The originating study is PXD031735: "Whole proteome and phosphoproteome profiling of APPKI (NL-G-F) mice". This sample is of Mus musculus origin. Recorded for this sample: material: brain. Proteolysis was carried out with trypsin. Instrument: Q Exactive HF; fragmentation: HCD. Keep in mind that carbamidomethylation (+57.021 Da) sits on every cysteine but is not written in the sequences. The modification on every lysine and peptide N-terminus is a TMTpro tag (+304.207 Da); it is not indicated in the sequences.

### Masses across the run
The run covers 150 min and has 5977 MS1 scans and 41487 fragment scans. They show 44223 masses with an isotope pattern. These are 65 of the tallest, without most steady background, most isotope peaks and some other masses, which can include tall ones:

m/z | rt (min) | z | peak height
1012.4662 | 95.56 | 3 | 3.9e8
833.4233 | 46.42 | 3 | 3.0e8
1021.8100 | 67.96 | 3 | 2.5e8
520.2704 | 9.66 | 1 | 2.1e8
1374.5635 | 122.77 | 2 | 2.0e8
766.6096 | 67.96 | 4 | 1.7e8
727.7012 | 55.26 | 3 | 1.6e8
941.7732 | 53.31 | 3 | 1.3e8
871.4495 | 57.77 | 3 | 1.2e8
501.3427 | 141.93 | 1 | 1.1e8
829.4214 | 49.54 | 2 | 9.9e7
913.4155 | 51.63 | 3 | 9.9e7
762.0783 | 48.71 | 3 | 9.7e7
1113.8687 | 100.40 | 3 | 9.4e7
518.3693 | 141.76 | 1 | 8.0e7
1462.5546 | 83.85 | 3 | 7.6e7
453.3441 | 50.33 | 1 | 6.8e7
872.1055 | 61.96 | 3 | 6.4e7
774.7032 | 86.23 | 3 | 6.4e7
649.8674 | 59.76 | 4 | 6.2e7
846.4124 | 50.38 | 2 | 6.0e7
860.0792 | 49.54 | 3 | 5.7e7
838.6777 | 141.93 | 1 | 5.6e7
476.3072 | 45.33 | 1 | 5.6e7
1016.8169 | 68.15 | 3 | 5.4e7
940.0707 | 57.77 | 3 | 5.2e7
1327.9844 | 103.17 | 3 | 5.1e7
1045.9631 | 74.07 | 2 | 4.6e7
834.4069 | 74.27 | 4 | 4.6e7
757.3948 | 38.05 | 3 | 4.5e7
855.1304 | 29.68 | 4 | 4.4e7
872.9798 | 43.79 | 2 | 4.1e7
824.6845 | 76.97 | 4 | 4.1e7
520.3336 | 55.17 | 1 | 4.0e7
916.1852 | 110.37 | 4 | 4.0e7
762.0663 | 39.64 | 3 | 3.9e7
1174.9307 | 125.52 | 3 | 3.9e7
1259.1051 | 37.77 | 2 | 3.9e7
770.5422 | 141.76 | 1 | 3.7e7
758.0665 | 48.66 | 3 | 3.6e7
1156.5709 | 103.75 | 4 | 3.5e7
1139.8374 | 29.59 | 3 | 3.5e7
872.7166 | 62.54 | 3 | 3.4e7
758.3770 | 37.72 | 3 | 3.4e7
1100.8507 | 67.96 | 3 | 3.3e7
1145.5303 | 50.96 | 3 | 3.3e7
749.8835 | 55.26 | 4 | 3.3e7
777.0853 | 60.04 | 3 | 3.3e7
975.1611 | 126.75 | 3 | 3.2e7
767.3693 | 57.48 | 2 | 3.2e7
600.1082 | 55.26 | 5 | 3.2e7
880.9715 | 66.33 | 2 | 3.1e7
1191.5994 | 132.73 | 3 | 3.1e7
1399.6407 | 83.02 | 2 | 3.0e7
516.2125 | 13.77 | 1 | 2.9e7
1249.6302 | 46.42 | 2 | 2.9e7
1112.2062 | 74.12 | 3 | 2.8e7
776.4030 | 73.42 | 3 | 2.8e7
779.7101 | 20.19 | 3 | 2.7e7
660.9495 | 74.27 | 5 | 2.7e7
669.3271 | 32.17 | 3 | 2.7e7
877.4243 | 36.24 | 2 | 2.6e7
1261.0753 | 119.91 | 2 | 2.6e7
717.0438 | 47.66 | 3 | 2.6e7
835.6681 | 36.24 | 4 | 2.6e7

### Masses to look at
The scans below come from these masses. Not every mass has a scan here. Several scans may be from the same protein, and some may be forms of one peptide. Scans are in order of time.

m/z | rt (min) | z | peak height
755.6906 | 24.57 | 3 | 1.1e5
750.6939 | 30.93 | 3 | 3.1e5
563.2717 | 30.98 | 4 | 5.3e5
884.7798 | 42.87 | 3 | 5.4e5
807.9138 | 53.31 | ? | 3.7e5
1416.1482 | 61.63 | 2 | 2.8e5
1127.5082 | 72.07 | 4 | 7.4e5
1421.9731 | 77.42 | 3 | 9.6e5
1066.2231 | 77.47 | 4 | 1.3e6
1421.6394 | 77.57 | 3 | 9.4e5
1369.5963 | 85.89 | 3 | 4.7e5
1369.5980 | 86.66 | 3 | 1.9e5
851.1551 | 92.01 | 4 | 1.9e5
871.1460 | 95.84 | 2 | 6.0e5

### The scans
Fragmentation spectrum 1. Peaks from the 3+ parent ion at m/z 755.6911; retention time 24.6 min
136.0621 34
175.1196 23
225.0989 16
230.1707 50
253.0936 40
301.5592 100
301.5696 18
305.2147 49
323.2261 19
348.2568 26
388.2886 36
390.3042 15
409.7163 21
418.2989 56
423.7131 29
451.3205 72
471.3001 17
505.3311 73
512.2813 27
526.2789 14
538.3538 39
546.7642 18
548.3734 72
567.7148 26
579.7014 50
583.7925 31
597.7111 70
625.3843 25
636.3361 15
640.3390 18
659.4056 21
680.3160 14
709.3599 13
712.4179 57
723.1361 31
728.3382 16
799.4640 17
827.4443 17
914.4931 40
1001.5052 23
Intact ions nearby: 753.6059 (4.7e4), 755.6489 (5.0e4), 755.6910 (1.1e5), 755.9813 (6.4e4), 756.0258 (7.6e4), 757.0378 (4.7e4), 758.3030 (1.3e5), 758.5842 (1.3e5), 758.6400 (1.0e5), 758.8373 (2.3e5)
Hits:
#1 LSPS(ph)QDHDSSDSSSK [good]
Ion assignments: [(305.2147, "whole tag"), (390.3042, "a1"), (418.2989, "b1"), (451.3205, "y1"), (505.3311, "b2"), (526.2789, "b7-98^2+"), (538.3538, "y2"), (583.7925, "b8-98^2+"), (625.3843, "y3"), (712.4179, "y4"), (728.3382, "b11-98^2+"), (799.4640, "b5-98"), (827.4443, "y5"), (1001.5052, "y7")]

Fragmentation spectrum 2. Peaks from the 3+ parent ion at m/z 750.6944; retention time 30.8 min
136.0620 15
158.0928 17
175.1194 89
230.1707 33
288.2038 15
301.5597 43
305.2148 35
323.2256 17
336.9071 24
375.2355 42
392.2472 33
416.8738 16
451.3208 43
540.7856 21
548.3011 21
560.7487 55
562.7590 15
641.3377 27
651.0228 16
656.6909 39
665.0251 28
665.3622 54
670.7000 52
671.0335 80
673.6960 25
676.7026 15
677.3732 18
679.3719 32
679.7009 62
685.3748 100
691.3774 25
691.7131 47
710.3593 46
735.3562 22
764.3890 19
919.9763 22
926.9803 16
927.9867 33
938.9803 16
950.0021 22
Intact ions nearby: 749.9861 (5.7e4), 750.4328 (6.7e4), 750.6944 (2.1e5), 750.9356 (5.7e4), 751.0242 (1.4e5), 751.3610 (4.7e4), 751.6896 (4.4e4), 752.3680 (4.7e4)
Hits:
#1 STS(ph)REELVRS(ph)HESLR [tentative]
#2 ST(ph)SREELVRS(ph)HESLR [speculative]
#3 ST(ph)S(ph)REELVRSHESLR [speculative]
Ion assignments (first sequence): [(158.0928, "y1-17"), (175.1194, "y1"), (288.2038, "y2"), (305.2148, "whole tag"), (375.2355, "y3"), (392.2472, "b1"), (641.3377, "y5"), (710.3593, "y6-98")]

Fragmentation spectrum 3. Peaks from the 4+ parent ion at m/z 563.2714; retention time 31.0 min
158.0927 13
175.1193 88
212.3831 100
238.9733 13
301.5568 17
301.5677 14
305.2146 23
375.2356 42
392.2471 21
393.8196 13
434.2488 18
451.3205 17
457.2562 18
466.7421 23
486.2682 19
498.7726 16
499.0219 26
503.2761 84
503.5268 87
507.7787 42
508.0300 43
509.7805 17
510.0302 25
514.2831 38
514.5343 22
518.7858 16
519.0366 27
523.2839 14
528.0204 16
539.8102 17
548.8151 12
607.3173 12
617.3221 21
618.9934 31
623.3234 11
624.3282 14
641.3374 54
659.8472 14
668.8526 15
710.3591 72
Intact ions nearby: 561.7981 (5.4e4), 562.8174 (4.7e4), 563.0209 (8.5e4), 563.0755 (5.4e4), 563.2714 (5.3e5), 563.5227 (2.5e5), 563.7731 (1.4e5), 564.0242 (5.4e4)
Hits:
#1 STS(ph)REELVRS(ph)HESLR [tentative]
#2 ST(ph)SREELVRS(ph)HESLR [speculative]
#3 ST(ph)S(ph)REELVRSHESLR [speculative]
#4 S(ph)TSREELVRS(ph)HESLR [speculative]
Ion assignments (first sequence): [(158.0927, "y1-17"), (175.1193, "y1"), (305.2146, "whole tag"), (375.2356, "y3"), (392.2471, "b1"), (486.2682, "y4-18"), (539.8102, "y9-98^2+"), (623.3234, "y5-18"), (641.3374, "y5"), (668.8526, "y11-98^2+"), (710.3591, "y6-98")]

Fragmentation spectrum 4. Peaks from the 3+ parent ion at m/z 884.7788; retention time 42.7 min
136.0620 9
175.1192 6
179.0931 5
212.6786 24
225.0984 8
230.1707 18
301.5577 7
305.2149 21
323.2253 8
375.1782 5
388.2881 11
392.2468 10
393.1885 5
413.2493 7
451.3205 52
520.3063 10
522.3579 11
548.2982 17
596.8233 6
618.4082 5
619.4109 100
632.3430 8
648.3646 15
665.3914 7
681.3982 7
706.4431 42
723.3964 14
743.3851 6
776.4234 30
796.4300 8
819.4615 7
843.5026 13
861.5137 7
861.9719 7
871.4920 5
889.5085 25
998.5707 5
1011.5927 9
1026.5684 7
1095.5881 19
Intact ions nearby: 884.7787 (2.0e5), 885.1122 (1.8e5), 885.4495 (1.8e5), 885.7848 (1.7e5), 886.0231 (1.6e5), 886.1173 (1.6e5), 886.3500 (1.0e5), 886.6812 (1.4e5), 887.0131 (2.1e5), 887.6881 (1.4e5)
Hits:
#1 SQQQLHS(ph)PALS(ph)PAHSPAK [firm]
Ion assignments: [(225.0984, "internal HS"), (305.2149, "whole tag"), (392.2468, "b1"), (393.1885, "internal PAHS"), (413.2493, "y5-18^2+"), (451.3205, "y1"), (520.3063, "b2"), (522.3579, "y2"), (548.2982, "b7-98^2+"), (596.8233, "b8-98^2+"), (619.4109, "y3"), (632.3430, "b9-98^2+"), (648.3646, "b3"), (681.3982, "y11-98^2+"), (706.4431, "y4"), (776.4234, "b4"), (843.5026, "y5"), (861.5137, "a5"), (871.4920, "b5-18"), (889.5085, "b5"), (998.5707, "a6"), (1011.5927, "y7"), (1026.5684, "b6"), (1095.5881, "b7-98")]

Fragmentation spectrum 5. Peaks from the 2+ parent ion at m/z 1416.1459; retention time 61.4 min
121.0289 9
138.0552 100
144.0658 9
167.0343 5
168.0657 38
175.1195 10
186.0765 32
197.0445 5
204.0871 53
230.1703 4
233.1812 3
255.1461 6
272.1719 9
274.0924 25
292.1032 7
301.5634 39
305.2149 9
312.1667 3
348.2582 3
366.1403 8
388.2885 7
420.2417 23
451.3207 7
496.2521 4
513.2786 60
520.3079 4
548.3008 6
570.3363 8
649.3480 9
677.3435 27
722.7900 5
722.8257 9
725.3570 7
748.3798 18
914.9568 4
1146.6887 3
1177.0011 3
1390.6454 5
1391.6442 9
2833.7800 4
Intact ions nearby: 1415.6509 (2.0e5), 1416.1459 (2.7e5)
Hits:
#1 DQEAPS(ph)PEALPSPGQESPDGPSPR with an M+2 precursor [speculative]
#2 DQEAPS(ph)PEALPSPGQ(deam)ESPDGPSPR with an M+1 precursor [speculative]
#3 DQEAPSPEALPSPGQES(ph)PDGPSPR with an M+2 precursor [speculative]
#4 DQEAPSPEALPS(ph)PGQESPDGPSPR with an M+2 precursor [speculative]
Ion assignments (first sequence): [(175.1195, "y1"), (255.1461, "y2-17"), (272.1719, "y2"), (305.2149, "whole tag"), (420.2417, "b1"), (496.2521, "y5-17"), (513.2786, "y5"), (520.3079, "a2"), (548.3008, "b2"), (649.3480, "a3"), (677.3435, "b3"), (725.3570, "y7"), (748.3798, "b4")]

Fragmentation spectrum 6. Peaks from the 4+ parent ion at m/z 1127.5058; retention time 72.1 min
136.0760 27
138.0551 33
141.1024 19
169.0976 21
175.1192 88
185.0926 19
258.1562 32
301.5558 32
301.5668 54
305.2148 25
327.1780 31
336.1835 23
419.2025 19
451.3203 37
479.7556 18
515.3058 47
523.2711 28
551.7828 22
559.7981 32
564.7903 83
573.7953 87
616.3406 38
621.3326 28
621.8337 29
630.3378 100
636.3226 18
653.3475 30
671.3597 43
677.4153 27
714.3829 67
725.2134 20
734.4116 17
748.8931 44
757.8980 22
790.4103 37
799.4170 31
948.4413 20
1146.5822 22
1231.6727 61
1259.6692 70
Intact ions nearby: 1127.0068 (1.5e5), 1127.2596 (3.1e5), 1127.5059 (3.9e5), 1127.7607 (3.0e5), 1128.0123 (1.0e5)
Hits:
#1 SRGEHSSTLPASTPS(ph)YTSGTSPTSLSSLEEDSDSS(ph)PSRR with an M+2 precursor [tentative]
#2 SRGEHSSTLPASTPSY(ph)TSGTSPTSLSSLEEDSDSS(ph)PSRR with an M+2 precursor [speculative]
Ion assignments (first sequence): [(136.0760, "immonium Y"), (141.1024, "internal PA-28"), (169.0976, "internal PA"), (175.1192, "y1"), (185.0926, "internal SP"), (258.1562, "y4^2+"), (305.2148, "whole tag"), (336.1835, "y6-98^2+"), (479.7556, "b6^2+"), (515.3058, "y4"), (523.2711, "b7^2+"), (564.7903, "b8-18^2+"), (573.7953, "b8^2+"), (621.3326, "b9-18^2+"), (621.8337, "b9-18^2+ iso1"), (630.3378, "b9^2+"), (671.3597, "y6-98"), (714.3829, "b11^2+"), (734.4116, "b4"), (748.8931, "b12-18^2+"), (757.8980, "b12^2+"), (799.4170, "b13-18^2+"), (1146.5822, "b8"), (1231.6727, "a9"), (1259.6692, "b9")]

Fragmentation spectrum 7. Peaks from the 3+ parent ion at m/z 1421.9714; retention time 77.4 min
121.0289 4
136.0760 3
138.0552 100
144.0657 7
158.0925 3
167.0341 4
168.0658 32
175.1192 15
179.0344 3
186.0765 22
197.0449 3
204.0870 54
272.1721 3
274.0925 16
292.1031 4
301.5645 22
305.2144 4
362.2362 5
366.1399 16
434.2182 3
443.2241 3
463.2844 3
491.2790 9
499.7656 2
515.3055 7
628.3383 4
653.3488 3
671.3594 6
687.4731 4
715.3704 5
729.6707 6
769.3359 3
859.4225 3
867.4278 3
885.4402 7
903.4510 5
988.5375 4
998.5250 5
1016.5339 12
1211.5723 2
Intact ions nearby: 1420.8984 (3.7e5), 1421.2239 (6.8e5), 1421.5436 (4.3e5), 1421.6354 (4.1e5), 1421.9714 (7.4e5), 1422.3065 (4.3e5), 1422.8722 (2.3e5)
Hits:
#1 GEHSSTLPAST(ph)PSYTSGTSPTSLSSLEEDSDSS(ph)PSRR with an M+2 precursor [tentative]
#2 GEHSSTLPAST(ph)PSYTSGTSPTSLSSLEEDSDS(ph)SPSRR with an M+2 precursor [speculative]
#3 GEHSSTLPASTPSYTSGTS(ph)PTSLSSLEEDSDS(ph)SPSRR with an M+2 precursor [speculative]
Ion assignments (first sequence): [(136.0760, "immonium Y"), (158.0925, "y1-17"), (175.1192, "y1"), (305.2144, "whole tag"), (362.2362, "b1"), (443.2241, "b6-18^2+"), (463.2844, "a2"), (491.2790, "b2"), (499.7656, "b7-18^2+"), (515.3055, "y4"), (628.3383, "b3"), (671.3594, "y6-98"), (715.3704, "b4"), (769.3359, "y6"), (885.4402, "b6-18"), (903.4510, "b6"), (988.5375, "a7"), (998.5250, "b7-18"), (1016.5339, "b7")]

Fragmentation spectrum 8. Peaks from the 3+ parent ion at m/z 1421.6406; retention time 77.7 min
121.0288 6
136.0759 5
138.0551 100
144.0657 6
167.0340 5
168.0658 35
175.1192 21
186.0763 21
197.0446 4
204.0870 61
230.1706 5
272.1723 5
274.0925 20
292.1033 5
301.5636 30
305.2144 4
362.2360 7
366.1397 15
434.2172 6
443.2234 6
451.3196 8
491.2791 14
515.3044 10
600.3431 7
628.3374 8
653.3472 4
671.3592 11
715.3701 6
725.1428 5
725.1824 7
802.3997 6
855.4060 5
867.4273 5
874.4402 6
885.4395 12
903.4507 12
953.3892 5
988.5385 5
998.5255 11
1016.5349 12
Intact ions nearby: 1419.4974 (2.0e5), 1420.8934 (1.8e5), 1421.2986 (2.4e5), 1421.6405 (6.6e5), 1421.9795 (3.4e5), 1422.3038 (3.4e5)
Hits:
#1 GEHSSTLPAST(ph)PSYTSGTSPTSLSSLEEDSDSS(ph)PSRR with an M+1 precursor [speculative]
#2 GEHSSTLPAST(ph)PSYTSGTSPTSLSSLEEDSDS(ph)SPSRR with an M+1 precursor [speculative]
#3 GEHSSTLPASTPSYTSGTSPTSLSSLEEDS(ph)DS(ph)SPSRR with an M+1 precursor [speculative]
#4 GEHSSTLPASTPSYTSGTS(ph)PTSLSSLEEDSDS(ph)SPSRR with an M+1 precursor [speculative]
Ion assignments (first sequence): [(136.0759, "immonium Y"), (175.1192, "y1"), (305.2144, "whole tag"), (362.2360, "b1"), (443.2234, "b6-18^2+"), (491.2791, "b2"), (515.3044, "y4"), (600.3431, "a3"), (628.3374, "b3"), (671.3592, "y6-98"), (715.3701, "b4"), (802.3997, "b5"), (885.4395, "b6-18"), (903.4507, "b6"), (953.3892, "y8-18"), (988.5385, "a7"), (998.5255, "b7-18"), (1016.5349, "b7")]

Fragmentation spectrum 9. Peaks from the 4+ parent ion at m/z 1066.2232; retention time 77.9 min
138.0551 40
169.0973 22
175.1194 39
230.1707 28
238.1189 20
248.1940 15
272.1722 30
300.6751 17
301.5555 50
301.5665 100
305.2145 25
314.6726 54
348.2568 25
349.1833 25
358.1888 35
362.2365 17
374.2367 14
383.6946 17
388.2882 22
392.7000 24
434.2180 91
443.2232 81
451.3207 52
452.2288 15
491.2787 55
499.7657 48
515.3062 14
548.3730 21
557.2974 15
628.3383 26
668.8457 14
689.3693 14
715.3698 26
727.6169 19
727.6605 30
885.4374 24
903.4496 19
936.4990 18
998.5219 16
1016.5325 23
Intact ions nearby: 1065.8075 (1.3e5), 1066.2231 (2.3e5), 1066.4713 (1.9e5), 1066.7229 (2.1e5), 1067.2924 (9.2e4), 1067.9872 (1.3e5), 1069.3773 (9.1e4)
Hits:
#1 GEHSSTLPAST(ph)PSYTSGTS(ph)PTSLSSLEEDSDSSPSRR [speculative]
#2 GEHSSTLPAST(ph)PSYTSGTSPTSLSSLEEDS(ph)DSSPSRR [speculative]
#3 GEHSSTLPAS(ph)TPSYTSGTS(ph)PTSLSSLEEDSDSSPSRR [speculative]
#4 GEHSSTLPAS(ph)T(ph)PSYTSGTSPTSLSSLEEDSDSSPSRR [speculative]
Ion assignments (first sequence): [(169.0973, "internal PA"), (175.1194, "y1"), (305.2145, "whole tag"), (314.6726, "b3^2+"), (349.1833, "b4-18^2+"), (358.1888, "b4^2+"), (362.2365, "b1"), (392.7000, "b5-18^2+"), (443.2232, "b6-18^2+"), (452.2288, "b6^2+"), (491.2787, "b2"), (499.7657, "b7-18^2+"), (515.3062, "y4"), (557.2974, "b8^2+"), (628.3383, "b3"), (689.3693, "y6"), (715.3698, "b4"), (885.4374, "b6-18"), (903.4496, "b6"), (998.5219, "b7-18"), (1016.5325, "b7")]

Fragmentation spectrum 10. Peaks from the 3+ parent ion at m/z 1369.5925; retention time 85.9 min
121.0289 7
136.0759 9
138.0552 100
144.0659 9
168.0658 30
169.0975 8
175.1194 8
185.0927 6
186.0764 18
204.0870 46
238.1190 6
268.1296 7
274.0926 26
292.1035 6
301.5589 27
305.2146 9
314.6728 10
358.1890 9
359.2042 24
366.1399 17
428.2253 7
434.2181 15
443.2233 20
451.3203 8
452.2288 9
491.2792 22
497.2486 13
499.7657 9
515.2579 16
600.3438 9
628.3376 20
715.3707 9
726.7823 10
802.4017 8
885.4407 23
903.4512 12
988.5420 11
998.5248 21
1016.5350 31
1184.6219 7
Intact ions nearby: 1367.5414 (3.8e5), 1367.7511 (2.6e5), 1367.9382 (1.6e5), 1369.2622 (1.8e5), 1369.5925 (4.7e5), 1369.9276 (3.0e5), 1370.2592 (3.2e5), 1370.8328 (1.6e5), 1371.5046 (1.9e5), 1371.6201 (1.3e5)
Hits:
#1 GEHSSTLPASTPS(ph)YTSGTSPTSLSSLEEDSDSS(ph)PSR with an M+1 precursor [tentative]
#2 GEHSSTLPASTPSY(ph)TSGTSPTSLSSLEEDSDSS(ph)PSR with an M+1 precursor [speculative]
Ion assignments (first sequence): [(136.0759, "immonium Y"), (169.0975, "internal PA"), (175.1194, "y1"), (185.0927, "internal SP"), (305.2146, "whole tag"), (314.6728, "b3^2+"), (358.1890, "b4^2+"), (359.2042, "y3"), (428.2253, "y4-98"), (443.2233, "b6-18^2+"), (452.2288, "b6^2+"), (491.2792, "b2"), (499.7657, "b7-18^2+"), (515.2579, "y5-98"), (600.3438, "a3"), (628.3376, "b3"), (715.3707, "b4"), (802.4017, "b5"), (885.4407, "b6-18"), (903.4512, "b6"), (988.5420, "a7"), (998.5248, "b7-18"), (1016.5350, "b7"), (1184.6219, "b9")]

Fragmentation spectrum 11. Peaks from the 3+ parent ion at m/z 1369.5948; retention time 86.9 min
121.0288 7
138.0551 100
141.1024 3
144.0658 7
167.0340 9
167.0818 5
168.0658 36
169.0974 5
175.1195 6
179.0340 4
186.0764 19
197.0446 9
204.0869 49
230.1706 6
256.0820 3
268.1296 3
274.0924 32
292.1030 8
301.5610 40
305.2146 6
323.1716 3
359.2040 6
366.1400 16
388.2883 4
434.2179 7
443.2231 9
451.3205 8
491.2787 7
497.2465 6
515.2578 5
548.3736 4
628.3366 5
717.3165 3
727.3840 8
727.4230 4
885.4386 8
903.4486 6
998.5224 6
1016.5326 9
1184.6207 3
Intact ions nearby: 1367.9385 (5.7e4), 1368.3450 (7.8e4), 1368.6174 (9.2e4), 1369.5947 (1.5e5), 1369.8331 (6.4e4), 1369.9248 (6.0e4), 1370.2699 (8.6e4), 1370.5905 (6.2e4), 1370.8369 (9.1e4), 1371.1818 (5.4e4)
Hits:
#1 GEHSSTLPAS(ph)TPSYTSGTSPTSLSSLEEDSDSS(ph)PSR with an M+1 precursor [speculative]
#2 GEHSSTLPASTPSYTSGTS(ph)PTSLSSLEEDSDS(ph)SPSR with an M+1 precursor [speculative]
#3 GEHSSTLPAST(ph)PSYTSGTSPTSLSSLEEDSDS(ph)SPSR with an M+1 precursor [speculative]
#4 GEHSSTLPAS(ph)TPSYTSGTSPTSLSSLEEDSDS(ph)SPSR with an M+1 precursor [speculative]
Ion assignments (first sequence): [(175.1195, "y1"), (305.2146, "whole tag"), (359.2040, "y3"), (443.2231, "b6-18^2+"), (491.2787, "b2"), (515.2578, "y5-98"), (628.3366, "b3"), (717.3165, "y7-98"), (885.4386, "b6-18"), (903.4486, "b6"), (998.5224, "b7-18"), (1016.5326, "b7"), (1184.6207, "b9")]

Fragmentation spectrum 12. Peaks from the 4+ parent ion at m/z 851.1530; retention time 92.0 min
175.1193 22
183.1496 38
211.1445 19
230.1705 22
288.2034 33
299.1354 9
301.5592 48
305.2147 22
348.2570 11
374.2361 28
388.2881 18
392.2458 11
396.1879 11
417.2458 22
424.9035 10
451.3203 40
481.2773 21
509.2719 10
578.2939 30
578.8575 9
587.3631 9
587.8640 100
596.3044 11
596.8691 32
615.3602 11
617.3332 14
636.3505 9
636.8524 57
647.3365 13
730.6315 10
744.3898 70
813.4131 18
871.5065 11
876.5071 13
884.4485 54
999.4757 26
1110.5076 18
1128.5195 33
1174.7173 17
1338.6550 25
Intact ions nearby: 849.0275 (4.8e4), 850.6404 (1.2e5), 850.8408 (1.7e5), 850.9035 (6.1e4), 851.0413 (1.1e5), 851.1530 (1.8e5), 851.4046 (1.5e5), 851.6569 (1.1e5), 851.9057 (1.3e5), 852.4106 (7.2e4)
Hits:
#1 ERSKT(ph)PPSNLS(ph)PIEDAS(ph)PTEELR [tentative]
#2 ERS(ph)KT(ph)PPSNLSPIEDAS(ph)PTEELR [speculative]
#3 ERS(ph)KTPPSNLS(ph)PIEDAS(ph)PTEELR [speculative]
#4 ERSKT(ph)PPS(ph)NLSPIEDAS(ph)PTEELR [speculative]
Ion assignments (first sequence): [(175.1193, "y1"), (183.1496, "internal PI-28"), (211.1445, "internal PI"), (288.2034, "y2"), (299.1354, "internal PSN"), (305.2147, "whole tag"), (396.1879, "internal PPSN"), (417.2458, "y3"), (509.2719, "internal PPSNL"), (596.8691, "b5-98^2+"), (636.8524, "b5-18^2+"), (647.3365, "y5"), (744.3898, "y6"), (813.4131, "y7-98"), (884.4485, "y8-98"), (999.4757, "y9-98"), (1128.5195, "y10-98"), (1338.6550, "y12-98")]

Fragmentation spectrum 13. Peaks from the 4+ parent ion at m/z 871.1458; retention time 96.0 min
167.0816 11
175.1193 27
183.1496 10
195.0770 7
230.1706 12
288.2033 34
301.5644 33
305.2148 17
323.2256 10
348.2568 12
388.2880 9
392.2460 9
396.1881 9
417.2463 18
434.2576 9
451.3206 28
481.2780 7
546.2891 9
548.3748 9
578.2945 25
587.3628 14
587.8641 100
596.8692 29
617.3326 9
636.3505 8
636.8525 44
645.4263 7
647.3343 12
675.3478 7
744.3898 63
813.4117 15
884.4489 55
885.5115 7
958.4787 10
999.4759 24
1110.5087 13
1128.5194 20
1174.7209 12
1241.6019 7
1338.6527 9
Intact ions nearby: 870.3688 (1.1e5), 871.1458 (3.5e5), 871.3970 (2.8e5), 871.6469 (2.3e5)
Hits:
#1 ERS(ph)KT(ph)PPSNLS(ph)PIEDAS(ph)PTEELR [tentative]
#2 ERSKT(ph)PPS(ph)NLS(ph)PIEDAS(ph)PTEELR [speculative]
#3 ERS(ph)KTPPS(ph)NLS(ph)PIEDAS(ph)PTEELR [speculative]
#4 ERS(ph)KT(ph)PPS(ph)NLSPIEDAS(ph)PTEELR [speculative]
Ion assignments (first sequence): [(175.1193, "y1"), (288.2033, "y2"), (305.2148, "whole tag"), (396.1881, "internal PPSN"), (417.2463, "y3"), (434.2576, "b1"), (546.2891, "y4"), (636.8525, "b5-98^2+"), (647.3343, "y5"), (744.3898, "y6"), (813.4117, "y7-98"), (884.4489, "y8-98"), (999.4759, "y9-98"), (1241.6019, "y11-98"), (1338.6527, "y12-98")]

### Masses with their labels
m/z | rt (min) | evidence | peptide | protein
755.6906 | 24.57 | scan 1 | LSPS(ph)QDHDSSDSSSK | Speg
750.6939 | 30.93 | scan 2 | STS(ph)REELVRS(ph)HESLR (site uncertain) | Speg
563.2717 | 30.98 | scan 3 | STS(ph)REELVRS(ph)HESLR (site uncertain) | Speg
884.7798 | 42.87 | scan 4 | SQQQLHS(ph)PALS(ph)PAHSPAK | Bsn
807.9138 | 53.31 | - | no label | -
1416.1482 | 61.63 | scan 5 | DQEAPS(ph)PEALPSPGQESPDGPSPR with an M+2 precursor (modification uncertain) | Speg
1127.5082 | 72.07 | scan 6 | SRGEHSSTLPASTPS(ph)YTSGTSPTSLSSLEEDSDSS(ph)PSRR with an M+2 precursor (site uncertain) | Bsn
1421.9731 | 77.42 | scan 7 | GEHSSTLPAST(ph)PSYTSGTSPTSLSSLEEDSDSS(ph)PSRR with an M+2 precursor (only a guess) | Bsn, if the peptide is right
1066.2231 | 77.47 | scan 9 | GEHSSTLPAST(ph)PSYTSGTS(ph)PTSLSSLEEDSDSSPSRR (only a guess) | Bsn, if the peptide is right
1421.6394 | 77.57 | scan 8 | GEHSSTLPAST(ph)PSYTSGTSPTSLSSLEEDSDSS(ph)PSRR with an M+1 precursor (only a guess) | Bsn, if the peptide is right
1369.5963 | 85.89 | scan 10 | GEHSSTLPASTPS(ph)YTSGTSPTSLSSLEEDSDSS(ph)PSR with an M+1 precursor (site uncertain) | Bsn
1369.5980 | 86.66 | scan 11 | GEHSSTLPAS(ph)TPSYTSGTSPTSLSSLEEDSDSS(ph)PSR with an M+1 precursor (only a guess) | Bsn, if the peptide is right
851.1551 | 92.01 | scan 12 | ERSKT(ph)PPSNLS(ph)PIEDAS(ph)PTEELR (site uncertain) | Bsn
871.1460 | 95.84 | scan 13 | ERS(ph)KT(ph)PPSNLS(ph)PIEDAS(ph)PTEELR (site uncertain) | Bsn

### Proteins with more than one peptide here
- Scans 1, 2, 3 and 5: 3 peptides of Striated muscle-specific serine/threonine-protein kinase (Speg, Q62407). These scans cover residues 509-523, 857-871 and 1988-2011 of its 3262 residues.
- Scans 4, 6, 10, 12 and 13: 4 peptides of Protein bassoon (Bsn, O88737). These scans cover residues 235-252, 985-1023 and 1098-1120 of its 3942 residues. Scans 7, 8, 9 and 11 may belong here too.